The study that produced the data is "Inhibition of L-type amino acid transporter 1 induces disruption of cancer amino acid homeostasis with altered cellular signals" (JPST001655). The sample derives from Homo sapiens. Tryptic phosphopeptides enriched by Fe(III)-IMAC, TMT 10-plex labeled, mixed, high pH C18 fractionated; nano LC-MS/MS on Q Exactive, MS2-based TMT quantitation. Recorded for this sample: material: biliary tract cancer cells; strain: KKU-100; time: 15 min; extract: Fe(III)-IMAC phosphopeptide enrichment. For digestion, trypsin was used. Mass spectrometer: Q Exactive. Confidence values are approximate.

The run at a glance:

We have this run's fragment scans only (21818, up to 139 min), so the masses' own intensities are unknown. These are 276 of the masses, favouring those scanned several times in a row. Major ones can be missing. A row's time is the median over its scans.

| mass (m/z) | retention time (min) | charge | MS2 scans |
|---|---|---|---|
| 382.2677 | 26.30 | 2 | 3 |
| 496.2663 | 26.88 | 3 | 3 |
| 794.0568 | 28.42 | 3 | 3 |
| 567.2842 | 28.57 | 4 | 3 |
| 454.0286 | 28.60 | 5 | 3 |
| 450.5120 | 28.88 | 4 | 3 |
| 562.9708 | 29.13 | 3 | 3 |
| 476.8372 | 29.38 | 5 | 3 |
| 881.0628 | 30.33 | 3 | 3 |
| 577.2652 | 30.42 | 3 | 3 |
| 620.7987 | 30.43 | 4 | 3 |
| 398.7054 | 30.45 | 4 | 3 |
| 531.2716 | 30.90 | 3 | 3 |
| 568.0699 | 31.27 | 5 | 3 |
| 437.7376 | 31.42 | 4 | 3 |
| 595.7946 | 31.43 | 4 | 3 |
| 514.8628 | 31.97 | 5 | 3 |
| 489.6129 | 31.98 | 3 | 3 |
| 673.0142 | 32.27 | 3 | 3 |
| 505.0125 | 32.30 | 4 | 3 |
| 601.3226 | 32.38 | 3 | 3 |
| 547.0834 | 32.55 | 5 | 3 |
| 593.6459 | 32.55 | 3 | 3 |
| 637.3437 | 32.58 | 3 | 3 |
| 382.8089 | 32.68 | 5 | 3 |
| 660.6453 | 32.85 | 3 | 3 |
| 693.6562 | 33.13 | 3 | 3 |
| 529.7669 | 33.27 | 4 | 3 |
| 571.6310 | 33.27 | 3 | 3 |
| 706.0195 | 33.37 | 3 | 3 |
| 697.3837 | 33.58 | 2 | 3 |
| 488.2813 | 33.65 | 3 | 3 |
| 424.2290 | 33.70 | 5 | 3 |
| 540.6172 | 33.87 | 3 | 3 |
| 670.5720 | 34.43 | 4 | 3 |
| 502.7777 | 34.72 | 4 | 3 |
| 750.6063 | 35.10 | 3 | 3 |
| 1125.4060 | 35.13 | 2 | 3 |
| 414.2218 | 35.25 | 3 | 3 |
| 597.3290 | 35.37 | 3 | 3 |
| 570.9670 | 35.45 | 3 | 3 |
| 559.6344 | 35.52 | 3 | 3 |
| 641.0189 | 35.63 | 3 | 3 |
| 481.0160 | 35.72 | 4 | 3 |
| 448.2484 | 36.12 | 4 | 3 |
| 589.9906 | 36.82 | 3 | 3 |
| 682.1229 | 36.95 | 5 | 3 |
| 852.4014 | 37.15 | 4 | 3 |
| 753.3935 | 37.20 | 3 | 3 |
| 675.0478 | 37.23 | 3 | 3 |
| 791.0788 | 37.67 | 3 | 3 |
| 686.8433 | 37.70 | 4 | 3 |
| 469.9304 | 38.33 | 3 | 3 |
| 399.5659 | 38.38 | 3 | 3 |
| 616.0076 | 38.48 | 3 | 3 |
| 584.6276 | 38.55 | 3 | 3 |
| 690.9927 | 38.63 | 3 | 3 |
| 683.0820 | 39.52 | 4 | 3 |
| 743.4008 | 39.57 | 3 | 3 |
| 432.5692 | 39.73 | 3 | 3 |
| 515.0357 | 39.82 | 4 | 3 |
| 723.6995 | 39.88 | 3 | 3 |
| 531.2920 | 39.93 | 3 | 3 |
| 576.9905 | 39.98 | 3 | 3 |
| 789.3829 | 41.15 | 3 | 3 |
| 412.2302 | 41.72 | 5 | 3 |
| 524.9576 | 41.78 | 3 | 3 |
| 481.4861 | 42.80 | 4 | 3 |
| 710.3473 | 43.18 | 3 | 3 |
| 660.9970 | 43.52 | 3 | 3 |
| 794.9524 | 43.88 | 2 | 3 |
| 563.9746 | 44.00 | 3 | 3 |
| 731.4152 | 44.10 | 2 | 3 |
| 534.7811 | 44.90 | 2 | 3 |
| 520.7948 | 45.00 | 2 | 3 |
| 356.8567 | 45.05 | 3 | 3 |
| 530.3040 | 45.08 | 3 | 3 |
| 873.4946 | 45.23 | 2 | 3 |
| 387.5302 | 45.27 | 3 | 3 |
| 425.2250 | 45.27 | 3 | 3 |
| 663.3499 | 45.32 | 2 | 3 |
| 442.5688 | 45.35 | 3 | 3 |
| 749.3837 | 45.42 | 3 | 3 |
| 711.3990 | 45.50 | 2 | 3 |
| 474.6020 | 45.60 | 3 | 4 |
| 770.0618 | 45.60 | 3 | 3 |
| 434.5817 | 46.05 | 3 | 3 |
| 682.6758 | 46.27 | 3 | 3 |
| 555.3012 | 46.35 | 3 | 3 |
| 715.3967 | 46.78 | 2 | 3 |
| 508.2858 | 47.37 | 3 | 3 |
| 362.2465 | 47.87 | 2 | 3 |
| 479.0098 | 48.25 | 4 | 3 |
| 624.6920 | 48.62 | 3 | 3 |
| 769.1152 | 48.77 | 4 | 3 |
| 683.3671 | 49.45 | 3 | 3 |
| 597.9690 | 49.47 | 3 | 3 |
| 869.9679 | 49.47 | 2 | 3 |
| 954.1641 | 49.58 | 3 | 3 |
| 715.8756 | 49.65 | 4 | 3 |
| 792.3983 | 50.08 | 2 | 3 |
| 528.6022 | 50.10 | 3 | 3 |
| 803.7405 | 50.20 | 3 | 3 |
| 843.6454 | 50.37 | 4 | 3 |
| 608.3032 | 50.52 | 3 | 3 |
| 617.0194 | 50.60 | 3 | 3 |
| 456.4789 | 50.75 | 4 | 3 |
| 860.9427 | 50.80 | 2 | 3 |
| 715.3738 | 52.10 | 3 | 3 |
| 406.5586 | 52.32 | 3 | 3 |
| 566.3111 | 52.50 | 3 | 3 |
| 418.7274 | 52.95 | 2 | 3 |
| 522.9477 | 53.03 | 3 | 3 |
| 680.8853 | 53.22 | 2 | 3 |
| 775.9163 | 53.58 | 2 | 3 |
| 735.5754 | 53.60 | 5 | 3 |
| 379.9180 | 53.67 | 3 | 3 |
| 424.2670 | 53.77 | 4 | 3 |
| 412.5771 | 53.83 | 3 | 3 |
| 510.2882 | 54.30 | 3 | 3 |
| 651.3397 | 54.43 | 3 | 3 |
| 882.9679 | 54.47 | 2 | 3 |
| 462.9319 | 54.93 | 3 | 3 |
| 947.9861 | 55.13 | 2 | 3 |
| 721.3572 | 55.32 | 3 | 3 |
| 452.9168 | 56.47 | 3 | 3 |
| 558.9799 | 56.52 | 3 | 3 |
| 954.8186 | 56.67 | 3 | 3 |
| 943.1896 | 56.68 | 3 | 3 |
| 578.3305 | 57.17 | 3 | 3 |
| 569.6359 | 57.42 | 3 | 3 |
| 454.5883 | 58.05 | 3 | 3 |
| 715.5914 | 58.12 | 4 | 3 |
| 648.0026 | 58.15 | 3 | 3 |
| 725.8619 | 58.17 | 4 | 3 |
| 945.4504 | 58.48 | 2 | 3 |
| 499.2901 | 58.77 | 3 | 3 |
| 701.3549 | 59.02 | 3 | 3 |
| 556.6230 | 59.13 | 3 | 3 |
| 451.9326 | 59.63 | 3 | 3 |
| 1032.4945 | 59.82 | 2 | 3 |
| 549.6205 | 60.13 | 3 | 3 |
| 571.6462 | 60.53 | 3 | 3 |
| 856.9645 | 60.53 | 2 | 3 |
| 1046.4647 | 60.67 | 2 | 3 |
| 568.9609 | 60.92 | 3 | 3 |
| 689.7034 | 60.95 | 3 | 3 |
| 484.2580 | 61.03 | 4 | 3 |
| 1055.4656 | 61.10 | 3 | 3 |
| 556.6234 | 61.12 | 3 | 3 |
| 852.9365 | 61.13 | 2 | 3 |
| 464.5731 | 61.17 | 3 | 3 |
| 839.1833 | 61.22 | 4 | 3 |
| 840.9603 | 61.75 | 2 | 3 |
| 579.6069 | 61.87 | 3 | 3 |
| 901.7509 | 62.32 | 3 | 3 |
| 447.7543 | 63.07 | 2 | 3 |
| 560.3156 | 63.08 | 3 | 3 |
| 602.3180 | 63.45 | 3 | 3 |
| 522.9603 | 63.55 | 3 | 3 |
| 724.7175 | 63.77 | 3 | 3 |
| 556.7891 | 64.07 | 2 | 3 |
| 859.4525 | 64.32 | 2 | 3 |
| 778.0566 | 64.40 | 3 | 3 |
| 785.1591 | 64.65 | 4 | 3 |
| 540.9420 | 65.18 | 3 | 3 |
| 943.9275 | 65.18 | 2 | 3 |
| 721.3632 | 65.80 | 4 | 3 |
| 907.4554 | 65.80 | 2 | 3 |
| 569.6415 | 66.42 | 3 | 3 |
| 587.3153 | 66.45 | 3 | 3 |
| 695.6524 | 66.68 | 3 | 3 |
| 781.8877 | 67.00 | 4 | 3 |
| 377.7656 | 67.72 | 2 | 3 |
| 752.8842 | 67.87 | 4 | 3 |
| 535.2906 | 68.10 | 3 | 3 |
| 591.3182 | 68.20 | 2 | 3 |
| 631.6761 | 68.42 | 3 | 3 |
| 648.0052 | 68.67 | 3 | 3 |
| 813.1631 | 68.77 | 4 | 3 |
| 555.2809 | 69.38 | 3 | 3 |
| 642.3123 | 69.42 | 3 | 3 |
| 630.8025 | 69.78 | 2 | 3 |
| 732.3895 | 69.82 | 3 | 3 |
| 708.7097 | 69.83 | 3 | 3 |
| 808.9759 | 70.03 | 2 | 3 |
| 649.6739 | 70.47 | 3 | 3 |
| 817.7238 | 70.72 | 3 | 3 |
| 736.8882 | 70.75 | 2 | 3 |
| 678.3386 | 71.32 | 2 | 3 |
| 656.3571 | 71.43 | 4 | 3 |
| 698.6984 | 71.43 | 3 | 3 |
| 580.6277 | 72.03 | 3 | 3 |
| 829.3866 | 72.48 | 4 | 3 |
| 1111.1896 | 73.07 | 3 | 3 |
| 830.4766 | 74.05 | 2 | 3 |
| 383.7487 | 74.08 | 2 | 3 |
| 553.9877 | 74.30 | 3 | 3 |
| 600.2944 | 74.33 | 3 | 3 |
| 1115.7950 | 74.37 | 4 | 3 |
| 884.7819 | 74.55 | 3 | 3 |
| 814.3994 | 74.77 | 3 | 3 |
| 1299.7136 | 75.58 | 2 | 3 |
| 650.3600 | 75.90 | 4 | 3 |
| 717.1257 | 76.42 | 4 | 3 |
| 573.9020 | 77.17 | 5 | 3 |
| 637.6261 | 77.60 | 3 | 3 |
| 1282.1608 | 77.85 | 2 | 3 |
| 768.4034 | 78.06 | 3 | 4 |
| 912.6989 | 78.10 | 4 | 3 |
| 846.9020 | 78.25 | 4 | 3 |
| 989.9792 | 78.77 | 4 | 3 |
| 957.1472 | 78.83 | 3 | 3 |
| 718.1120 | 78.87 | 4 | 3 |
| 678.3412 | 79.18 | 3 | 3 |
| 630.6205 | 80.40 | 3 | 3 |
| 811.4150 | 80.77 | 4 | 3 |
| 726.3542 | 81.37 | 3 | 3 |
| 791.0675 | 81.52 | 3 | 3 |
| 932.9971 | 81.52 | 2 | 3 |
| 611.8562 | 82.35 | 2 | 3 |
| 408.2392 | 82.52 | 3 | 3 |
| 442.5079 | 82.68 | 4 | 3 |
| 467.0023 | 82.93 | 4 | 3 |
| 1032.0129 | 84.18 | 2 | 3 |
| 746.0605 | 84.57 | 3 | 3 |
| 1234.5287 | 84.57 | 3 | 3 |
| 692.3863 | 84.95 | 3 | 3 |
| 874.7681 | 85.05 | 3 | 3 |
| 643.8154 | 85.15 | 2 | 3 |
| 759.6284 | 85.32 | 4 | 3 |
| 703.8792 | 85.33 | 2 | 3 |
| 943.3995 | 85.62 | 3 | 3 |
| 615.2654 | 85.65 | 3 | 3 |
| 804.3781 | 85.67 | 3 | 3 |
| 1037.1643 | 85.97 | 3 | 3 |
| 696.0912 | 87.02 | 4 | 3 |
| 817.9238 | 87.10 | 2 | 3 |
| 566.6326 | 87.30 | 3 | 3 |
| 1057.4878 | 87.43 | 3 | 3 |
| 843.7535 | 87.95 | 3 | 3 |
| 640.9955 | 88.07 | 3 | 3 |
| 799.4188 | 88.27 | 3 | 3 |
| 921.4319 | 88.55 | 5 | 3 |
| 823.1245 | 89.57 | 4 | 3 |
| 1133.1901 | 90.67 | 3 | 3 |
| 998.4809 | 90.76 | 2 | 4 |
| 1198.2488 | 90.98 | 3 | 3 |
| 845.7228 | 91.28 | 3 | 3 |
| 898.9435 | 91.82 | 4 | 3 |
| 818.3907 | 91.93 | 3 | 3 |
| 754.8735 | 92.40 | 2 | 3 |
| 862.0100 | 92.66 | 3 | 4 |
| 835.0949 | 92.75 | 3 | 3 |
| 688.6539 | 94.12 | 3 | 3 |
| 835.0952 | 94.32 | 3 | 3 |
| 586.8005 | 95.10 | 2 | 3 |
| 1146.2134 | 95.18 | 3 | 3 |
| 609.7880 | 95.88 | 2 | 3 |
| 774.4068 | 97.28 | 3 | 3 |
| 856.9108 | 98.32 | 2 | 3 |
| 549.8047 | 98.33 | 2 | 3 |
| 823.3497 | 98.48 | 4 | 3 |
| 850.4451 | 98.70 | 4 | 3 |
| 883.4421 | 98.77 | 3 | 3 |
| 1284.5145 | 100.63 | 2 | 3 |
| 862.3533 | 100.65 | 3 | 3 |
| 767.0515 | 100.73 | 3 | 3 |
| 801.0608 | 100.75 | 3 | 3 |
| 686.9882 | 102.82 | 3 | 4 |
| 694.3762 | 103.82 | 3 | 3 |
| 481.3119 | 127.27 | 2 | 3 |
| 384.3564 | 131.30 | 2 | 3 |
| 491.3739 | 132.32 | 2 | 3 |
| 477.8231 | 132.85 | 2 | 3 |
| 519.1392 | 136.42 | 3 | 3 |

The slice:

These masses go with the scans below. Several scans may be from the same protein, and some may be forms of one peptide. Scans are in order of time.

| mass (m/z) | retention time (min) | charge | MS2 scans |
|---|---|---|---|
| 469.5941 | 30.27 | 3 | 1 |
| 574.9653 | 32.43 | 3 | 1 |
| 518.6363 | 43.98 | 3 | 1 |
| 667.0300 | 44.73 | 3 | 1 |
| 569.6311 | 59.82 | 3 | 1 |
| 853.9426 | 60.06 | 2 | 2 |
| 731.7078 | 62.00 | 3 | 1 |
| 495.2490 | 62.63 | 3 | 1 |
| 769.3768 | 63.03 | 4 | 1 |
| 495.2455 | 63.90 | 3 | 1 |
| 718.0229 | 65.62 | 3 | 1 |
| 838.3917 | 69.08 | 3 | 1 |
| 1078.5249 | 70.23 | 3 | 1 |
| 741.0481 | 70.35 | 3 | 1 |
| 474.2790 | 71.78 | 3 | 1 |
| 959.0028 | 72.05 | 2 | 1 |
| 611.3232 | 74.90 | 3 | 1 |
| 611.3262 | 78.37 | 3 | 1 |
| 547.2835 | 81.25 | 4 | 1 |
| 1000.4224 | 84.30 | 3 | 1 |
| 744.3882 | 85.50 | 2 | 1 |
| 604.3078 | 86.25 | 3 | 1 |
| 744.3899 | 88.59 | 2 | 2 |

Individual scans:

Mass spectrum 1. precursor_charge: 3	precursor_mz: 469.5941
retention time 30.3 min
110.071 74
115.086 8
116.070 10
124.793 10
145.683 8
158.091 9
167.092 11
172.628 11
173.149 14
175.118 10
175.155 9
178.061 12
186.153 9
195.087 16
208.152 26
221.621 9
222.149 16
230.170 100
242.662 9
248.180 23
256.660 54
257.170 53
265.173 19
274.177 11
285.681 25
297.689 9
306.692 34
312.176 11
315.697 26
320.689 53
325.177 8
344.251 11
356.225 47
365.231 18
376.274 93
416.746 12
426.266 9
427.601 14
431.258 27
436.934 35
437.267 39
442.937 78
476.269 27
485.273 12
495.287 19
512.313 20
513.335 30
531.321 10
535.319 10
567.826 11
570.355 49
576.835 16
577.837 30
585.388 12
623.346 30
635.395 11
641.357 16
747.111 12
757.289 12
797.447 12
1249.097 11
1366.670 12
Ion assignments: 376.274 (y1+), 513.335 (y2+), 257.170 (y2++), 570.355 (y3+), 285.681 (y3++), 222.149 (b2++), 426.266 (b2-NH3+), 512.313 (b3-H3PO4+), 256.660 (b3-H3PO4++), 320.689 (b4-H3PO4++), 436.934 (parent-H3PO4+++), 110.071 (imm H), 230.170 (tag ion), 437.267 (parent-H3PO4+++ isotope)
Top candidate: [TMT6plex]-RGS[Phospho]QVGHK[TMT6plex], probability 0.99
From: RRP12-like protein (RRP12, Q5JTH9)

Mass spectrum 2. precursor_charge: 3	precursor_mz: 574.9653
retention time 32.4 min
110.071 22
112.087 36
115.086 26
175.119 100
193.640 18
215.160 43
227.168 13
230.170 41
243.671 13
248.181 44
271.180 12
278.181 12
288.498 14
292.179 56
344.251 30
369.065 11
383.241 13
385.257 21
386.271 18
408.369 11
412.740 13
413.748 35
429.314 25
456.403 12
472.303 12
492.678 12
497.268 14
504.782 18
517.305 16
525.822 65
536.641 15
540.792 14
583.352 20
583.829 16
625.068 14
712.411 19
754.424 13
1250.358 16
Ion assignments: no assignments
Top candidate: not identified

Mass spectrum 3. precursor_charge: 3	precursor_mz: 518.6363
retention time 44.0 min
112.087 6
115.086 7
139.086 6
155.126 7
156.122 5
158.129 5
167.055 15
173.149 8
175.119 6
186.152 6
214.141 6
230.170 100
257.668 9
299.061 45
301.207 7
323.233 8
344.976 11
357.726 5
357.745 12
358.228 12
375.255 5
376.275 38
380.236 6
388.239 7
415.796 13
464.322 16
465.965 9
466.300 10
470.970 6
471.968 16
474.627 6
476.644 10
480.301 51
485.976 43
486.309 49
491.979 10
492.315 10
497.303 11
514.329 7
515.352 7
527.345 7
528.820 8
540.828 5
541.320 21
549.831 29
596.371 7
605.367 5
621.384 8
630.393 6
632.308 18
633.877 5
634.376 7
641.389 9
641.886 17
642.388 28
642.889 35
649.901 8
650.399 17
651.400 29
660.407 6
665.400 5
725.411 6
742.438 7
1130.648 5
Ion assignments: 376.275 (y1+), 323.233 (y3++), 358.228 (b1+), 514.329 (b2+), 257.668 (b2++), 742.438 (b4+), 515.352 (y2-NH3+), 357.745 (y4-H3PO4++), 497.303 (b2-NH3+), 596.371 (b3-NH3+), 725.411 (b4-NH3+), 540.828 (b7-H3PO4++), 485.976 (parent-H3PO4+++), 112.087 (imm R-NH3), 230.170 (tag ion), 486.309 (parent-H3PO4+++ isotope)
Top candidate: [TMT6plex]-QRVES[Phospho]LRK[TMT6plex], probability 0.99
From: Pantothenate kinase 2, mitochondrial (PANK2, Q9BZ23)

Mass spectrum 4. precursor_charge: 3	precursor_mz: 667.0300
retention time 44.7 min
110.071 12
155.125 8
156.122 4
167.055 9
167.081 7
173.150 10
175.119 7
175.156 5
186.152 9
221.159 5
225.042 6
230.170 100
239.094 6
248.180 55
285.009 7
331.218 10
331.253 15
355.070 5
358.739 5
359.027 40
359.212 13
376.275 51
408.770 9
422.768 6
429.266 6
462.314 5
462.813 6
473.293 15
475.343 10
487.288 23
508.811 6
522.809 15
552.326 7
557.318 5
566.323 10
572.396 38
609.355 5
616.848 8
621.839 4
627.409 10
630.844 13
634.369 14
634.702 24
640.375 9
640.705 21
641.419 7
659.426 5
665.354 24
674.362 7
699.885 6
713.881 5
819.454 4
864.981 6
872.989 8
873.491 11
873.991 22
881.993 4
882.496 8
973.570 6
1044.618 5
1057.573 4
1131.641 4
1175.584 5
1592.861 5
Ion assignments: 376.275 (y1+), 475.343 (y2+), 572.396 (y3+), 359.212 (b1+), 358.739 (b2++), 422.768 (b3++), 973.570 (b4+), 487.288 (b4++), 522.809 (b5++), 1131.641 (b6+), 566.323 (b6++), 630.844 (b7++), 641.419 (y4-H3PO4+), 1057.573 (y8-H3PO4+), 557.318 (b6-H2O++), 621.839 (b7-H2O++), 665.354 (b8-H3PO4++), 713.881 (b9-H3PO4++), 331.218 (a1+), 634.369 (parent-H3PO4+++), 230.170 (tag ion), 634.702 (parent-H3PO4+++ isotope)
Top candidate: [TMT6plex]-EK[TMT6plex]QEASES[Phospho]PVK[TMT6plex], probability 0.85 or [TMT6plex]-EK[TMT6plex]QEAS[Phospho]ESPVK[TMT6plex], probability 0.10
The doubt is over which residue is modified.
From: Forkhead box protein K2 (FOXK2, Q01167)

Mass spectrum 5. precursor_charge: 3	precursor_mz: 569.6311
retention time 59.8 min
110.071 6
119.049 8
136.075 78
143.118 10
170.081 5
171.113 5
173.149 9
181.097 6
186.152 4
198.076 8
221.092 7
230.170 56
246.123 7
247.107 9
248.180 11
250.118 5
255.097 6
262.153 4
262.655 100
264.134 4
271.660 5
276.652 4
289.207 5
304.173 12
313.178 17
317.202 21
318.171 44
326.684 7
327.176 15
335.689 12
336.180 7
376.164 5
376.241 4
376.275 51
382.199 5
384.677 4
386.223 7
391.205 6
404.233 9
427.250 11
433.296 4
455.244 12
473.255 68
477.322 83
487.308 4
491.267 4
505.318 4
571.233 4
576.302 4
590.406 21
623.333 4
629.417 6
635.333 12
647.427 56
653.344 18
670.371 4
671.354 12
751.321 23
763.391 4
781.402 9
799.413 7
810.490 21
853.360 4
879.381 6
Ion assignments: 376.275 (y1+), 477.322 (y2+), 590.406 (y3+), 647.427 (y4+), 810.490 (y5+), 317.202 (b1+), 404.233 (b2+), 571.233 (b3+), 629.417 (y4-H2O+), 386.223 (b2-H2O+), 473.255 (b3-H3PO4+), 671.354 (b5-H3PO4+), 751.321 (b5-H2O+), 799.413 (b6-H3PO4+), 879.381 (b6-H2O+), 289.207 (a1+), 376.241 (a2+), 143.118 (GL-CO internal), 171.113 (GL internal), 221.092 (YG internal), 136.075 (imm Y), 230.170 (tag ion)
Top candidate: [TMT6plex]-SSS[Phospho]PTQYGLTK[TMT6plex], probability 0.95
From: Mitogen-activated protein kinase kinase kinase 20 (MAP3K20, Q9NYL2)

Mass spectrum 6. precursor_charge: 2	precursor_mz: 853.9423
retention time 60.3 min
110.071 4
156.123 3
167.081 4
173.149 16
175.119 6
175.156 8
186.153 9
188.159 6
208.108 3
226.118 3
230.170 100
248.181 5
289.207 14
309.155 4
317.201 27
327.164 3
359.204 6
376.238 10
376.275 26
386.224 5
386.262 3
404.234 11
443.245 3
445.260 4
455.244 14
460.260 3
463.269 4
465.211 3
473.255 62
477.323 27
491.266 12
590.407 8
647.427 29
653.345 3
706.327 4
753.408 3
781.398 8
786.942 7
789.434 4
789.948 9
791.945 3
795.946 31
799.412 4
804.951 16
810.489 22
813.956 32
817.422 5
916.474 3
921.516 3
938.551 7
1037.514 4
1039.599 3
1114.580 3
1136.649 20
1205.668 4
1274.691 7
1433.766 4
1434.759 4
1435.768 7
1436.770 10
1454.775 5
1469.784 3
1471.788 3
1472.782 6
Same neutral mass as scan 5, in a different charge state. Recurring here: scan 5's b1+, b2+, y1+, y2+, y3+, y4+ and y5+.
Ion assignments: 376.275 (y1+), 477.323 (y2+), 590.407 (y3+), 647.427 (y4+), 810.489 (y5+), 938.551 (y6+), 1039.599 (y7+), 1136.649 (y8+), 317.201 (b1+), 404.234 (b2+), 921.516 (y6-NH3+), 1205.668 (y9-H3PO4+), 386.224 (b2-H2O+), 473.255 (b3-H3PO4+), 799.412 (b6-H3PO4+), 289.207 (a1+), 376.238 (a2+), 804.951 (parent-H3PO4++), 309.155 (PTQ-H2O internal), 327.164 (PTQ internal), 230.170 (tag ion)
Top candidate: [TMT6plex]-SSS[Phospho]PTQYGLTK[TMT6plex], probability 0.98
From: Mitogen-activated protein kinase kinase kinase 20 (MAP3K20, Q9NYL2)

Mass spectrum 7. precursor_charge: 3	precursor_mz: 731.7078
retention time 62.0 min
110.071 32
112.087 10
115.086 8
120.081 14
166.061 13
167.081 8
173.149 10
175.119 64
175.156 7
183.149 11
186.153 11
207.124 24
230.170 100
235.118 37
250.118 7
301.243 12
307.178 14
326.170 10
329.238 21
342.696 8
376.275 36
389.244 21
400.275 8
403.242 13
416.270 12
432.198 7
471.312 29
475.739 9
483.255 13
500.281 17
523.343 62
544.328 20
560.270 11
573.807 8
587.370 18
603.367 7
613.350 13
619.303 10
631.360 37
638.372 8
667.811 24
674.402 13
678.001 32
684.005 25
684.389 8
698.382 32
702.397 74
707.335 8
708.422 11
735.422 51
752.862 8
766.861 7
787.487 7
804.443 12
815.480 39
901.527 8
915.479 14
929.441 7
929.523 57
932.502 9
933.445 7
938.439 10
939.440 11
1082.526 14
Ion assignments: 376.275 (y1+), 523.343 (y2+), 638.372 (y3+), 735.422 (y4+), 329.238 (b1+), 416.270 (b2+), 544.328 (b3+), 631.360 (b4+), 702.397 (b5+), 815.480 (b6+), 929.523 (b7+), 804.443 (y5-H3PO4+), 932.502 (y6-H3PO4+), 613.350 (b4-H2O+), 684.389 (b5-H2O+), 573.807 (b9-NH3++), 301.243 (a1+), 603.367 (a4+), 674.402 (a5+), 787.487 (a6+), 901.527 (a7+), 207.124 (PH-CO internal), 235.118 (PH internal), 110.071 (imm H), 120.081 (imm F), 230.170 (tag ion)
Top candidate: [TMT6plex]-VSQSALNPHQS[Phospho]PDFK[TMT6plex], probability 0.99
From: Mitogen-activated protein kinase kinase kinase 20 (MAP3K20, Q9NYL2)

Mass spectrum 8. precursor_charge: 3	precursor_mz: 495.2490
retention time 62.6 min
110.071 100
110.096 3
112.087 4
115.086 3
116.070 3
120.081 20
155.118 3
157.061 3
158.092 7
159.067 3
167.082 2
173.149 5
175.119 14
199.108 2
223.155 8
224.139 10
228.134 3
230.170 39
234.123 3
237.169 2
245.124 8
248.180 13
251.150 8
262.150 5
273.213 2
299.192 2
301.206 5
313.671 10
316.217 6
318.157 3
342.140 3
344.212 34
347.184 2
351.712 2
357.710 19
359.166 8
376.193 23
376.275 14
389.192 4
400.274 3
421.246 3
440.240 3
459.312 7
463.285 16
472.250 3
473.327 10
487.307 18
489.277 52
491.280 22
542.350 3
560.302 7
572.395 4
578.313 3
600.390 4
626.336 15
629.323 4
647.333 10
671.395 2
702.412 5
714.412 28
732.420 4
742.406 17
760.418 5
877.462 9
Ion assignments: 175.119 (y1+), 262.150 (y2+), 376.193 (y3+), 489.277 (y4+), 626.336 (y5+), 313.671 (y5++), 344.212 (b1+), 491.280 (b2+), 578.313 (b3+), 158.092 (y1-NH3+), 245.124 (y2-NH3+), 359.166 (y3-NH3+), 472.250 (y4-NH3+), 560.302 (b3-H2O+), 647.333 (b4-H3PO4+), 760.418 (b5-H3PO4+), 316.217 (a1+), 463.285 (a2+), 223.155 (LH-CO internal), 228.134 (LN internal), 251.150 (LH internal), 110.071 (imm H), 112.087 (imm R-NH3), 120.081 (imm F), 230.170 (tag ion)
Top candidate: [TMT6plex]-NFSS[Phospho]LHLNSR, probability 0.90 or [TMT6plex]-NFS[Phospho]SLHLNSR, probability 0.05
The doubt is over which residue is modified.
From: Mitogen-activated protein kinase kinase kinase 20 (MAP3K20, Q9NYL2)

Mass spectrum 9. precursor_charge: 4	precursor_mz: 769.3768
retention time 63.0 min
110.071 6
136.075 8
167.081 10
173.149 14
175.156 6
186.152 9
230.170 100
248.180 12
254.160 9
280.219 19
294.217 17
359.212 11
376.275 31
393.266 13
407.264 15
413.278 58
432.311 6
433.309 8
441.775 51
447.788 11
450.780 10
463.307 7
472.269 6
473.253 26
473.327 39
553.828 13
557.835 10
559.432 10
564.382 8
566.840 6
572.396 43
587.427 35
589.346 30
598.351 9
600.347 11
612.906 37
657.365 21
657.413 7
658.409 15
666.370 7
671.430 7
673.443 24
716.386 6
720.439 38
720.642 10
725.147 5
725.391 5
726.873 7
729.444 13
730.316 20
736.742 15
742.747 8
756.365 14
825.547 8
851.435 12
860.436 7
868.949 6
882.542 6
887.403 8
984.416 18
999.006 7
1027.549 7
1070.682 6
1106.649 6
Ion assignments: 376.275 (y1+), 572.396 (y3+), 825.547 (y5+), 413.278 (y5++), 587.427 (b1+), 294.217 (b1++), 407.264 (b3++), 447.788 (y6-H3PO4++), 1106.649 (y8-H3PO4+), 553.828 (y8-H3PO4++), 589.346 (y9-H3PO4++), 726.873 (y11-H3PO4++), 868.949 (y14-H3PO4++), 999.006 (y16-H3PO4++), 882.542 (b4-H3PO4+), 441.775 (b4-H3PO4++), 600.347 (b7-H3PO4++), 657.365 (b8-H3PO4++), 851.435 (b11-H3PO4++), 559.432 (a1+), 136.075 (imm Y), 230.170 (tag ion)
Top candidate: [TMT6plex]-K[TMT6plex]PES[Phospho]PYGNLC[Carbamidomethyl]DAPDS[Phospho]PRPVK[TMT6plex], probability 0.90
From: A-kinase anchor protein 11 (AKAP11, Q9UKA4)

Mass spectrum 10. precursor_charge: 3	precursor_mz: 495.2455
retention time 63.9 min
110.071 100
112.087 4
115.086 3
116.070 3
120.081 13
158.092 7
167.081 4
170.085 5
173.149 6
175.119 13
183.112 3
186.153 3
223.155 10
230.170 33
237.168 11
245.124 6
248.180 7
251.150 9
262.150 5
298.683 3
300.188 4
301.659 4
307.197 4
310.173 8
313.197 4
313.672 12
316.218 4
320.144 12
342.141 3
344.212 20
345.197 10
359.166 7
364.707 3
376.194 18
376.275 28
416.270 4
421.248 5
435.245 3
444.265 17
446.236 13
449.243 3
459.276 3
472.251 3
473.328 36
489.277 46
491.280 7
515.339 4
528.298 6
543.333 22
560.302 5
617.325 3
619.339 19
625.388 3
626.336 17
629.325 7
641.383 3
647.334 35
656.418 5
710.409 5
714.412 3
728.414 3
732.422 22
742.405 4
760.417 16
The same precursor as scan 8. A modification may sit on another residue here, which would move the fragments between the two sites. Recurring here: scan 8's b1+, b2+, y1+, y2+, y3+, y4+, y5+ and y5++.
Ion assignments: 175.119 (y1+), 262.150 (y2+), 376.194 (y3+), 489.277 (y4+), 626.336 (y5+), 313.672 (y5++), 344.212 (b1+), 491.280 (b2+), 158.092 (y1-NH3+), 245.124 (y2-NH3+), 359.166 (y3-NH3+), 472.251 (y4-NH3+), 560.302 (b3-H3PO4+), 647.334 (b4-H3PO4+), 760.417 (b5-H3PO4+), 449.243 (b6-H3PO4++), 316.218 (a1+), 223.155 (LH-CO internal), 251.150 (LH internal), 110.071 (imm H), 112.087 (imm R-NH3), 120.081 (imm F), 230.170 (tag ion)
Top candidate: [TMT6plex]-NFS[Phospho]SLHLNSR, probability 0.60 or [TMT6plex]-NFSS[Phospho]LHLNSR, probability 0.35
The doubt is over which residue is modified.
From: Mitogen-activated protein kinase kinase kinase 20 (MAP3K20, Q9NYL2)

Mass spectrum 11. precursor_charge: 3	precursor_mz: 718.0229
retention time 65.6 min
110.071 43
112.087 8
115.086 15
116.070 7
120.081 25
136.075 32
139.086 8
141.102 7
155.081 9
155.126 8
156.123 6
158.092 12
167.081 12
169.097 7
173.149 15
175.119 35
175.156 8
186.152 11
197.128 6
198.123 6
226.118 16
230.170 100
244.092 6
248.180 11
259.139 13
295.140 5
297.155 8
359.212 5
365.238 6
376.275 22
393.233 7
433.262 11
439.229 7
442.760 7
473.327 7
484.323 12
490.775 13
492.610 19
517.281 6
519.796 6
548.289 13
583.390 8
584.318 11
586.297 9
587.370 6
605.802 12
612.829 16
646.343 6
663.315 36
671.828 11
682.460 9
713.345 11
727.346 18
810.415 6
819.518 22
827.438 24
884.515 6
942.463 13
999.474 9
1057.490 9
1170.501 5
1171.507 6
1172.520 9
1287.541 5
Ion assignments: 175.119 (y1+), 439.229 (y3+), 586.297 (y4+), 827.438 (y6+), 942.463 (y7+), 1057.490 (y8+), 1172.520 (y9+), 1287.541 (y10+), 393.233 (b1+), 433.262 (b3++), 490.775 (b4++), 548.289 (b5++), 605.802 (b6++), 663.315 (b7++), 727.346 (b8++), 158.092 (y1-NH3+), 259.139 (y2-NH3+), 810.415 (y6-NH3+), 365.238 (a1+), 112.087 (imm R-NH3), 120.081 (imm F), 136.075 (imm Y), 230.170 (tag ion)
Top candidate: [TMT6plex]-YK[TMT6plex]DDDDDQLFYTR, probability 0.99
From: Multifunctional procollagen lysine hydroxylase and glycosyltransferase LH3 (PLOD3, O60568)

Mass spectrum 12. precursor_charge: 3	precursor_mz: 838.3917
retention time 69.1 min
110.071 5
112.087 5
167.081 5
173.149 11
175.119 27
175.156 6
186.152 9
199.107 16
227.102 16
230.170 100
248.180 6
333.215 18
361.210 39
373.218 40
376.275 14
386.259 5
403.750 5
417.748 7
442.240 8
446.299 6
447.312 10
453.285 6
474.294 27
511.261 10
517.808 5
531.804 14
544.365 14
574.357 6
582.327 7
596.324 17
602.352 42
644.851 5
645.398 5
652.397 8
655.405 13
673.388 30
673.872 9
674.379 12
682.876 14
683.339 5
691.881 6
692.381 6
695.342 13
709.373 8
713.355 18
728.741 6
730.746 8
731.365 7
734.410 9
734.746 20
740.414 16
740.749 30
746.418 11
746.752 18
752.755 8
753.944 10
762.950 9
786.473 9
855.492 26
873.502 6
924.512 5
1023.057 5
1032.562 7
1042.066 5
Ion assignments: no assignments
Top candidate: not identified

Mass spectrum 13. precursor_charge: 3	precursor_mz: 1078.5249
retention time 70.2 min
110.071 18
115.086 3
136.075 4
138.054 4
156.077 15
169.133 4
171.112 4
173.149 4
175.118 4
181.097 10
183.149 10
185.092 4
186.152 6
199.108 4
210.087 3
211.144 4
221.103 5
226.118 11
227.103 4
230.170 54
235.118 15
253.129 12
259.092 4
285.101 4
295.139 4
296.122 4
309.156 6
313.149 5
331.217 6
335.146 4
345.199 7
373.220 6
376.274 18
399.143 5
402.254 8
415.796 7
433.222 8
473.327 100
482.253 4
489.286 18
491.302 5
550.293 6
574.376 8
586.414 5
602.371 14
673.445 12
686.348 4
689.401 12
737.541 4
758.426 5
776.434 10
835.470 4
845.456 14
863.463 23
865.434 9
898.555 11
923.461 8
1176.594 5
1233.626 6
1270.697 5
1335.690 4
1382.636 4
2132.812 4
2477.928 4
Ion assignments: no assignments
Top candidate: none found

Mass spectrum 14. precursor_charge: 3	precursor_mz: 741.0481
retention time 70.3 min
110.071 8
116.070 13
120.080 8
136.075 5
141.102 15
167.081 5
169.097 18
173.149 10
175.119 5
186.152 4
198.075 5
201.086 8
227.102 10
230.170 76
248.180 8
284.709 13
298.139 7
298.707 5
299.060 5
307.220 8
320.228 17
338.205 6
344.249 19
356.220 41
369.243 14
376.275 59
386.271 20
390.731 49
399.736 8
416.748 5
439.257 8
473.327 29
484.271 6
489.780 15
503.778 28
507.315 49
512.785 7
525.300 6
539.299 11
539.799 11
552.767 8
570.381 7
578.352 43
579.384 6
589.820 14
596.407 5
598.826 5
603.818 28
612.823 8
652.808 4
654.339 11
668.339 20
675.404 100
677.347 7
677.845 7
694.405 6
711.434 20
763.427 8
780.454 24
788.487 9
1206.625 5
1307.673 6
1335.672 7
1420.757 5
Ion assignments: 376.275 (y1+), 507.315 (y2+), 578.352 (y3+), 675.404 (y4+), 338.205 (y4++), 788.487 (y5+), 386.271 (b1+), 596.407 (b3+), 298.707 (b3++), 711.434 (b4+), 356.220 (b4++), 552.767 (b7++), 652.808 (b9++), 579.384 (b3-NH3+), 694.405 (b4-NH3+), 780.454 (b5-H3PO4+), 390.731 (b5-H3PO4++), 439.257 (b6-H3PO4++), 503.778 (b7-H3PO4++), 539.299 (b8-H3PO4++), 1206.625 (b9-H3PO4+), 603.818 (b9-H3PO4++), 1335.672 (b10-H3PO4+), 668.339 (b10-H3PO4++), 141.102 (PA-CO internal), 169.097 (PA internal), 201.086 (EA internal), 227.102 (PE internal), 298.139 (PEA internal), 230.170 (tag ion), 539.799 (b8-H3PO4++ isotope)
Top candidate: [TMT6plex]-RPLDS[Phospho]PEAEELPAMK[TMT6plex], probability 0.99
From: Transcription initiation factor TFIID subunit 3 (TAF3, Q5VWG9)

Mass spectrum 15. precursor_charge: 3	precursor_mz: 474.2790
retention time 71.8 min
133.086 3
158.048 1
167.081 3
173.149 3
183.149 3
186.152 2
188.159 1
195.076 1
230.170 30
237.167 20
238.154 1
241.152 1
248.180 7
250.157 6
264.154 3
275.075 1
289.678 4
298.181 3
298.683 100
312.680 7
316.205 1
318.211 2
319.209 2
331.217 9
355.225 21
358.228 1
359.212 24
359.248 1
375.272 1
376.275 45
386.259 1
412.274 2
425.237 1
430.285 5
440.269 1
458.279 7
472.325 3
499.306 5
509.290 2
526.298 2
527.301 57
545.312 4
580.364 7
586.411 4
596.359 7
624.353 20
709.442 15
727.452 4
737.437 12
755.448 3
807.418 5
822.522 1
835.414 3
Ion assignments: 376.275 (y1+), 237.167 (y2++), 586.411 (y3+), 359.212 (b1+), 458.279 (b2+), 835.414 (b5+), 359.248 (y1-NH3+), 440.269 (b2-H2O+), 527.301 (b3-H3PO4+), 624.353 (b4-H3PO4+), 737.437 (b5-H3PO4+), 331.217 (a1+), 430.285 (a2+), 807.418 (a5+), 230.170 (tag ion)
Top candidate: [TMT6plex]-EVS[Phospho]PLLPK[TMT6plex], probability 0.98
From: Zinc finger homeobox protein 3 (ZFHX3, Q15911)

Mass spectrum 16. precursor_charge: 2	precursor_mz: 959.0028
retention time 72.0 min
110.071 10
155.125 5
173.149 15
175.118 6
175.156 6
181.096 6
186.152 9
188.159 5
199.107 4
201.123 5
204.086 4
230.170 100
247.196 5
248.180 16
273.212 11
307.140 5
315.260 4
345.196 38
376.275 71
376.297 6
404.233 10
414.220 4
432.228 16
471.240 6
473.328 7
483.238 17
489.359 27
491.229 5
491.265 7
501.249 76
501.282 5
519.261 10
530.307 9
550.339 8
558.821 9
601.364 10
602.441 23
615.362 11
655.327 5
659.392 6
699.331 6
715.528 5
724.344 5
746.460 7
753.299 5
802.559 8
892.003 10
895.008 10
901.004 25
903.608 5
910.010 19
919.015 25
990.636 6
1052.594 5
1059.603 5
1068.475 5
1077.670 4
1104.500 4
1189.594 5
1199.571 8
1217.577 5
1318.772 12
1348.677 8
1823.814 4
Ion assignments: 376.275 (y1+), 489.359 (y2+), 602.441 (y3+), 715.528 (y4+), 802.559 (y5+), 903.608 (y6+), 990.636 (y7+), 1077.670 (y8+), 1318.772 (y11+), 345.196 (b1+), 432.228 (b2+), 753.299 (b5+), 414.220 (b2-H2O+), 501.249 (b3-H3PO4+), 655.327 (b5-H3PO4+), 1104.500 (b10-H3PO4+), 1217.577 (b11-H3PO4+), 404.233 (a2+), 910.010 (parent-H3PO4++), 201.123 (SL internal), 230.170 (tag ion)
Top candidate: [TMT6plex]-DSS[Phospho]PGSSSTSLLIK[TMT6plex], probability 0.98
From: M-phase phosphoprotein 9 (MPHOSPH9, Q99550)

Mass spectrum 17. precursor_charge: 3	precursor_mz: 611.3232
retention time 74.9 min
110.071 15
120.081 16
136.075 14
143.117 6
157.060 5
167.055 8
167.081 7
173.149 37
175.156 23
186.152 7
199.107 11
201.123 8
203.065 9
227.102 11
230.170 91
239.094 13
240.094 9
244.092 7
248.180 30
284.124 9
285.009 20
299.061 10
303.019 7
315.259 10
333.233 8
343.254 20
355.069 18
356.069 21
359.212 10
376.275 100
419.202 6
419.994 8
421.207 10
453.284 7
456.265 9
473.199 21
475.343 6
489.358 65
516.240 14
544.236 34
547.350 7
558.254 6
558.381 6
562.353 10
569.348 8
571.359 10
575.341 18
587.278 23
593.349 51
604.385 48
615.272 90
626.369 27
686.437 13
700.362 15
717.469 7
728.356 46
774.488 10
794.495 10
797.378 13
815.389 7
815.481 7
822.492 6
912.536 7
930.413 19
Ion assignments: 376.275 (y1+), 489.358 (y2+), 604.385 (y3+), 717.469 (y4+), 774.488 (y5+), 473.199 (b1+), 544.236 (b2+), 615.272 (b3+), 728.356 (b4+), 815.389 (b5+), 930.413 (b6+), 797.378 (b5-H2O+), 516.240 (a2+), 587.278 (a3+), 700.362 (a4+), 201.123 (LS internal), 203.065 (SD internal), 244.092 (DQ internal), 136.075 (imm Y), 230.170 (tag ion)
Top candidate: [TMT6plex]-Y[Phospho]AALSDQGLDIK[TMT6plex], probability 0.99
From: Palladin (PALLD, Q8WX93)

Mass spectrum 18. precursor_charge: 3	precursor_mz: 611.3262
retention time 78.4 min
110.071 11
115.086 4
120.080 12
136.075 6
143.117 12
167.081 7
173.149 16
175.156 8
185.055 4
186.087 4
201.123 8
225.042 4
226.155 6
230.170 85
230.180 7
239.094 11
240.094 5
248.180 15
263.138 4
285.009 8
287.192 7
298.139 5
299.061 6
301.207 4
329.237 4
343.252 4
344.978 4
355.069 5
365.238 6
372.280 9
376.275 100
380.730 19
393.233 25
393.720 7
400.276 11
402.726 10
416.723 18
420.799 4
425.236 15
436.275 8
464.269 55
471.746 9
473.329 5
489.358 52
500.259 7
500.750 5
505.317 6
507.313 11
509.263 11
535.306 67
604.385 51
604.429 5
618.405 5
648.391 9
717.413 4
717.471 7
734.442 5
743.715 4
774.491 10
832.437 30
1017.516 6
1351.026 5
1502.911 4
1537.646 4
The same precursor as scan 17, but 3 min later. A modification may sit on another residue here, which would move the fragments between the two sites. The peaks in common include that scan's y1+, y2+, y3+, y4+ and y5+.
Ion assignments: 376.275 (y1+), 489.358 (y2+), 604.385 (y3+), 717.471 (y4+), 774.491 (y5+), 393.233 (b1+), 464.269 (b2+), 535.306 (b3+), 648.391 (b4+), 717.413 (b5-H3PO4+), 832.437 (b6-H3PO4+), 1017.516 (b8-H3PO4+), 365.238 (a1+), 436.275 (a2+), 507.313 (a3+), 186.087 (QG internal), 136.075 (imm Y), 230.170 (tag ion)
Top candidate: [TMT6plex]-YAALS[Phospho]DQGLDIK[TMT6plex], probability 0.99
From: Palladin (PALLD, Q8WX93)

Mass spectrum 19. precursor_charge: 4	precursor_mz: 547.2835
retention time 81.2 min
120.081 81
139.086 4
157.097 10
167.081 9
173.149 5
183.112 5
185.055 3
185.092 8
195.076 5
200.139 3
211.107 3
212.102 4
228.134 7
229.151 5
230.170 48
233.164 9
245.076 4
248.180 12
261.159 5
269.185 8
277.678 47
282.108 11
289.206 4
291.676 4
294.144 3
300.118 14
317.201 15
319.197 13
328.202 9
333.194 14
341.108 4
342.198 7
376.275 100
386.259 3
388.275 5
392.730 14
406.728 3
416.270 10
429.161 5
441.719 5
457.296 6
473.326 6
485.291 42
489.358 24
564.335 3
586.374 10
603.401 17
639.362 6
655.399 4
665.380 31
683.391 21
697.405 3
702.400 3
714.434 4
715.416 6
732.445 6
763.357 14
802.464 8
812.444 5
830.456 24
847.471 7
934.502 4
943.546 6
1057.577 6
Ion assignments: 376.275 (y1+), 489.358 (y2+), 603.401 (y3+), 732.445 (y4+), 847.471 (y5+), 934.502 (y6+), 317.201 (b1+), 416.270 (b2+), 586.374 (y3-NH3+), 714.434 (y4-H2O+), 715.416 (y4-NH3+), 485.291 (b3-H3PO4+), 683.391 (b5-H3PO4+), 763.357 (b5-H2O+), 830.456 (b6-H3PO4+), 943.546 (b7-H3PO4+), 1057.577 (b8-H3PO4+), 289.206 (a1+), 388.275 (a2+), 157.097 (PS-CO internal), 167.081 (PS-H2O internal), 185.092 (PS internal), 200.139 (LN-CO internal), 212.102 (NP internal), 228.134 (LN internal), 233.164 (FL-CO internal), 245.076 (DE internal), 261.159 (FL internal), 282.108 (PSD-H2O internal), 300.118 (PSD internal), 429.161 (PSDE internal), 120.081 (imm F), 230.170 (tag ion)
Top candidate: [TMT6plex]-SVS[Phospho]PTFLNPSDENLK[TMT6plex], probability 0.99
From: A-kinase anchor protein 11 (AKAP11, Q9UKA4)

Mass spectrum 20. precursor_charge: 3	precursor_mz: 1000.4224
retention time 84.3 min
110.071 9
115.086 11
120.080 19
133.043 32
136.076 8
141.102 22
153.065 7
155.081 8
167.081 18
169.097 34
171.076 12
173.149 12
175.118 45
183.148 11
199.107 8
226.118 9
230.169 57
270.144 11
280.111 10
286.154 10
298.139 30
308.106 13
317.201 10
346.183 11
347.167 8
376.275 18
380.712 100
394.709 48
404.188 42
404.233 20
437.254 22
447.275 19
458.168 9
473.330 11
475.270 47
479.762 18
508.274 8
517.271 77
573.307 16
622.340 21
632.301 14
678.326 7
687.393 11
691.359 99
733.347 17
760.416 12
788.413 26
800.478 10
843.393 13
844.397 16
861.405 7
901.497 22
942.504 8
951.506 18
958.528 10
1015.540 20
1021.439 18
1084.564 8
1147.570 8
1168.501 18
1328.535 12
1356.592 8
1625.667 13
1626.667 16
Ion assignments: 175.118 (y1+), 347.167 (y3+), 404.188 (y4+), 517.271 (y5+), 632.301 (y6+), 733.347 (y7+), 861.405 (y8+), 1021.439 (y9+), 1168.501 (y10+), 1328.535 (y11+), 1625.667 (y14+), 317.201 (b1+), 404.233 (b2+), 475.270 (b3+), 622.340 (b4+), 843.393 (y8-H2O+), 691.359 (b5-H3PO4+), 788.413 (b6-H3PO4+), 901.497 (b7-H3PO4+), 1015.540 (b9-H3PO4+), 1356.592 (b11-H2O+), 447.275 (a3+), 141.102 (PA-CO internal), 169.097 (PA internal), 199.107 (TP internal), 270.144 (TPA internal), 280.111 (C[Carbamidomethyl]F-CO internal), 298.139 (PAE internal), 308.106 (C[Carbamidomethyl]F internal), 458.168 (PAEC[Carbamidomethyl] internal), 120.080 (imm F), 133.043 (imm C(cam)), 230.169 (tag ion), 1626.667 (y14+ isotope)
Top candidate: [TMT6plex]-SSAFS[Phospho]PLGGC[Carbamidomethyl]TPAEC[Carbamidomethyl]FC[Carbamidomethyl]QTDIGGDR, probability 0.99
From: A-kinase anchor protein 11 (AKAP11, Q9UKA4)

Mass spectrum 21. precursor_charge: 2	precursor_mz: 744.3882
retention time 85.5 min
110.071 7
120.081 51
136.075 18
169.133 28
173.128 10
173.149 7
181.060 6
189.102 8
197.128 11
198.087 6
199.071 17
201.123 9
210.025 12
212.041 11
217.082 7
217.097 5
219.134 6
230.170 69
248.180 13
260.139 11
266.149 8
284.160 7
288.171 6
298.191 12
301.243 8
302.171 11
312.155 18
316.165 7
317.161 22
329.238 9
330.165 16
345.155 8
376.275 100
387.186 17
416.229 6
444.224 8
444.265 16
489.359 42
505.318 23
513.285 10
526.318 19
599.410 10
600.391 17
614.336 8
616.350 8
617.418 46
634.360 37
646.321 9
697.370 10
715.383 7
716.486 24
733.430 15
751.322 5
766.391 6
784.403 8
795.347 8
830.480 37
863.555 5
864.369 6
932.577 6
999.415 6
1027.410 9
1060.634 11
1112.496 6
Ion assignments: 376.275 (y1+), 489.359 (y2+), 617.418 (y3+), 716.486 (y4+), 863.555 (y5+), 217.082 (b2+), 330.165 (b3+), 387.186 (b4+), 999.415 (b9+), 1112.496 (b10+), 599.410 (y3-H2O+), 600.391 (y3-NH3+), 932.577 (y6-H3PO4+), 1060.634 (y8-H3PO4+), 199.071 (b2-H2O+), 312.155 (b3-H2O+), 302.171 (a3+), 173.128 (SL-CO internal), 201.123 (SL internal), 120.081 (imm F), 230.170 (tag ion)
Top candidate: [Acetyl]-SSLGAS[Phospho]FVQIK[TMT6plex], probability 0.99
From: Mitogen-activated protein kinase kinase kinase 20 (MAP3K20, Q9NYL2)

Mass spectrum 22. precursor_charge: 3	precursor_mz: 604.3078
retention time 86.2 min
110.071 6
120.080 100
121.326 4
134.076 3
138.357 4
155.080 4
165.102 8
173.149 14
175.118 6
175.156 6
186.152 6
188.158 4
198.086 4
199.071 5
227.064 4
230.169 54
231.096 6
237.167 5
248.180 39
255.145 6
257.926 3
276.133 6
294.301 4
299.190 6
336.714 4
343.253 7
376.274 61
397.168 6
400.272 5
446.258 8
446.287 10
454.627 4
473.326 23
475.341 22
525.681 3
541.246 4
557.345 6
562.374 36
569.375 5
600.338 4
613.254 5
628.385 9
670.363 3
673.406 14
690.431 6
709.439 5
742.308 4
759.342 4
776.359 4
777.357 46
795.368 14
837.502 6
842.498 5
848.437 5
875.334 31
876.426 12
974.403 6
Ion assignments: 376.274 (y1+), 475.341 (y2+), 562.374 (y3+), 690.431 (y4+), 837.502 (y5+), 397.168 (b1+), 875.334 (b5+), 974.403 (b6+), 673.406 (y4-NH3+), 336.714 (y4-H2O++), 446.258 (b2-H3PO4+), 613.254 (b3-H2O+), 777.357 (b5-H3PO4+), 876.426 (b6-H3PO4+), 276.133 (FQ internal), 120.080 (imm F), 230.169 (tag ion)
Top candidate: [TMT6plex]-S[Phospho]FSEDVFQSVK[TMT6plex], probability 0.98
From: A-kinase anchor protein 11 (AKAP11, Q9UKA4)

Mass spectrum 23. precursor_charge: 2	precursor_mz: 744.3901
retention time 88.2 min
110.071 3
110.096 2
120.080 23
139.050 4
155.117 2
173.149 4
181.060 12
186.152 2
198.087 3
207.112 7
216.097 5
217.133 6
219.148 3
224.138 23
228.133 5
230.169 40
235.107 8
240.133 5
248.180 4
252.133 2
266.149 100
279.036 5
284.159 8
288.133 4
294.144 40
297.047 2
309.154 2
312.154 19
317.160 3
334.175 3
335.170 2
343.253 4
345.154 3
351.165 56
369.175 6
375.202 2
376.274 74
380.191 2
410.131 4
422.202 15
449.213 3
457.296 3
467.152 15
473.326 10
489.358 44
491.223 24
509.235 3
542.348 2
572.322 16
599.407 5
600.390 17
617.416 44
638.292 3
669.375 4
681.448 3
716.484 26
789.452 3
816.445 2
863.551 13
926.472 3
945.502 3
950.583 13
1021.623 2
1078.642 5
The same precursor as scan 21, but 3 min later. A modification may sit on another residue here, which would move the fragments between the two sites. Recurring here: that scan's y1+, y2+, y3+, y4+ and y5+.
Ion assignments: 376.274 (y1+), 489.358 (y2+), 617.416 (y3+), 716.484 (y4+), 863.551 (y5+), 950.583 (y6+), 1021.623 (y7+), 1078.642 (y8+), 297.047 (b2+), 410.131 (b3+), 467.152 (b4+), 599.407 (y3-H2O+), 600.390 (y3-NH3+), 279.036 (b2-H2O+), 312.154 (b3-H3PO4+), 369.175 (b4-H3PO4+), 198.087 (GAS-H2O internal), 216.097 (GAS internal), 334.175 (SFV internal), 375.202 (FVQ internal), 120.080 (imm F), 230.169 (tag ion)
Top candidate: [Acetyl]-SS[Phospho]LGASFVQIK[TMT6plex], probability 0.75 or [Acetyl]-S[Phospho]SLGASFVQIK[TMT6plex], probability 0.25
The doubt is over which residue is modified.
From: Mitogen-activated protein kinase kinase kinase 20 (MAP3K20, Q9NYL2)

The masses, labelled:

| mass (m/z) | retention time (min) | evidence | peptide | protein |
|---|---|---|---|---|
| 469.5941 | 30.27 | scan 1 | [TMT6plex]-RGS[Phospho]QVGHK[TMT6plex] | RRP12 |
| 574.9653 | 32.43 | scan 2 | unknown | - |
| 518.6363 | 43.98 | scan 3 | [TMT6plex]-QRVES[Phospho]LRK[TMT6plex] | PANK2 |
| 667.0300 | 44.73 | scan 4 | [TMT6plex]-EK[TMT6plex]QEASES[Phospho]PVK[TMT6plex] (site uncertain) | FOXK2 |
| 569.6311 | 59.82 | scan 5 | [TMT6plex]-SSS[Phospho]PTQYGLTK[TMT6plex] | MAP3K20 |
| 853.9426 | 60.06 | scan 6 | [TMT6plex]-SSS[Phospho]PTQYGLTK[TMT6plex] | MAP3K20 |
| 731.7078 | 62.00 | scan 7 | [TMT6plex]-VSQSALNPHQS[Phospho]PDFK[TMT6plex] | MAP3K20 |
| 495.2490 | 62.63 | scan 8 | [TMT6plex]-NFSS[Phospho]LHLNSR (site uncertain) | MAP3K20 |
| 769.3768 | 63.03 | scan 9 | [TMT6plex]-K[TMT6plex]PES[Phospho]PYGNLC[Carbamidomethyl]DAPDS[Phospho]PRPVK[TMT6plex] | AKAP11 |
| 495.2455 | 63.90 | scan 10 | [TMT6plex]-NFS[Phospho]SLHLNSR (site uncertain) | MAP3K20 |
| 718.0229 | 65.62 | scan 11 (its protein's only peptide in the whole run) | [TMT6plex]-YK[TMT6plex]DDDDDQLFYTR | PLOD3 (rests on one peptide) |
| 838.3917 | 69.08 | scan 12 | unknown | - |
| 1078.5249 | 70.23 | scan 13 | unknown | - |
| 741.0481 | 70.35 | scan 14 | [TMT6plex]-RPLDS[Phospho]PEAEELPAMK[TMT6plex] | TAF3 |
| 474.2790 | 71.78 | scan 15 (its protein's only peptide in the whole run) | [TMT6plex]-EVS[Phospho]PLLPK[TMT6plex] | ZFHX3 (rests on one peptide) |
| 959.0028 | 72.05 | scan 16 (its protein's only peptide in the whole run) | [TMT6plex]-DSS[Phospho]PGSSSTSLLIK[TMT6plex] | MPHOSPH9 (rests on one peptide) |
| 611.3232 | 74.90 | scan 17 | [TMT6plex]-Y[Phospho]AALSDQGLDIK[TMT6plex] | PALLD |
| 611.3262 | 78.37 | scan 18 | [TMT6plex]-YAALS[Phospho]DQGLDIK[TMT6plex] | PALLD |
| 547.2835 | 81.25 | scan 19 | [TMT6plex]-SVS[Phospho]PTFLNPSDENLK[TMT6plex] | AKAP11 |
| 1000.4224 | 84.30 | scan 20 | [TMT6plex]-SSAFS[Phospho]PLGGC[Carbamidomethyl]TPAEC[Carbamidomethyl]FC[Carbamidomethyl]QTDIGGDR | AKAP11 |
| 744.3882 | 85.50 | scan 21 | [Acetyl]-SSLGAS[Phospho]FVQIK[TMT6plex] | MAP3K20 |
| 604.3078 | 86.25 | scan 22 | [TMT6plex]-S[Phospho]FSEDVFQSVK[TMT6plex] | AKAP11 |
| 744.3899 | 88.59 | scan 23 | [Acetyl]-SS[Phospho]LGASFVQIK[TMT6plex] (site uncertain) | MAP3K20 |

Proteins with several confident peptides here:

- Scans 5, 6, 7, 8, 10, 21 and 23: 4 peptides of Mitogen-activated protein kinase kinase kinase 20 (MAP3K20, Q9NYL2). These scans cover residues 2-12, 635-655 and 717-731 of its 800 residues.
- Scans 9, 19, 20 and 22: 4 peptides of A-kinase anchor protein 11 (AKAP11, Q9UKA4). These scans cover residues 18-28, 419-438, 452-476 and 1240-1254 of its 1901 residues.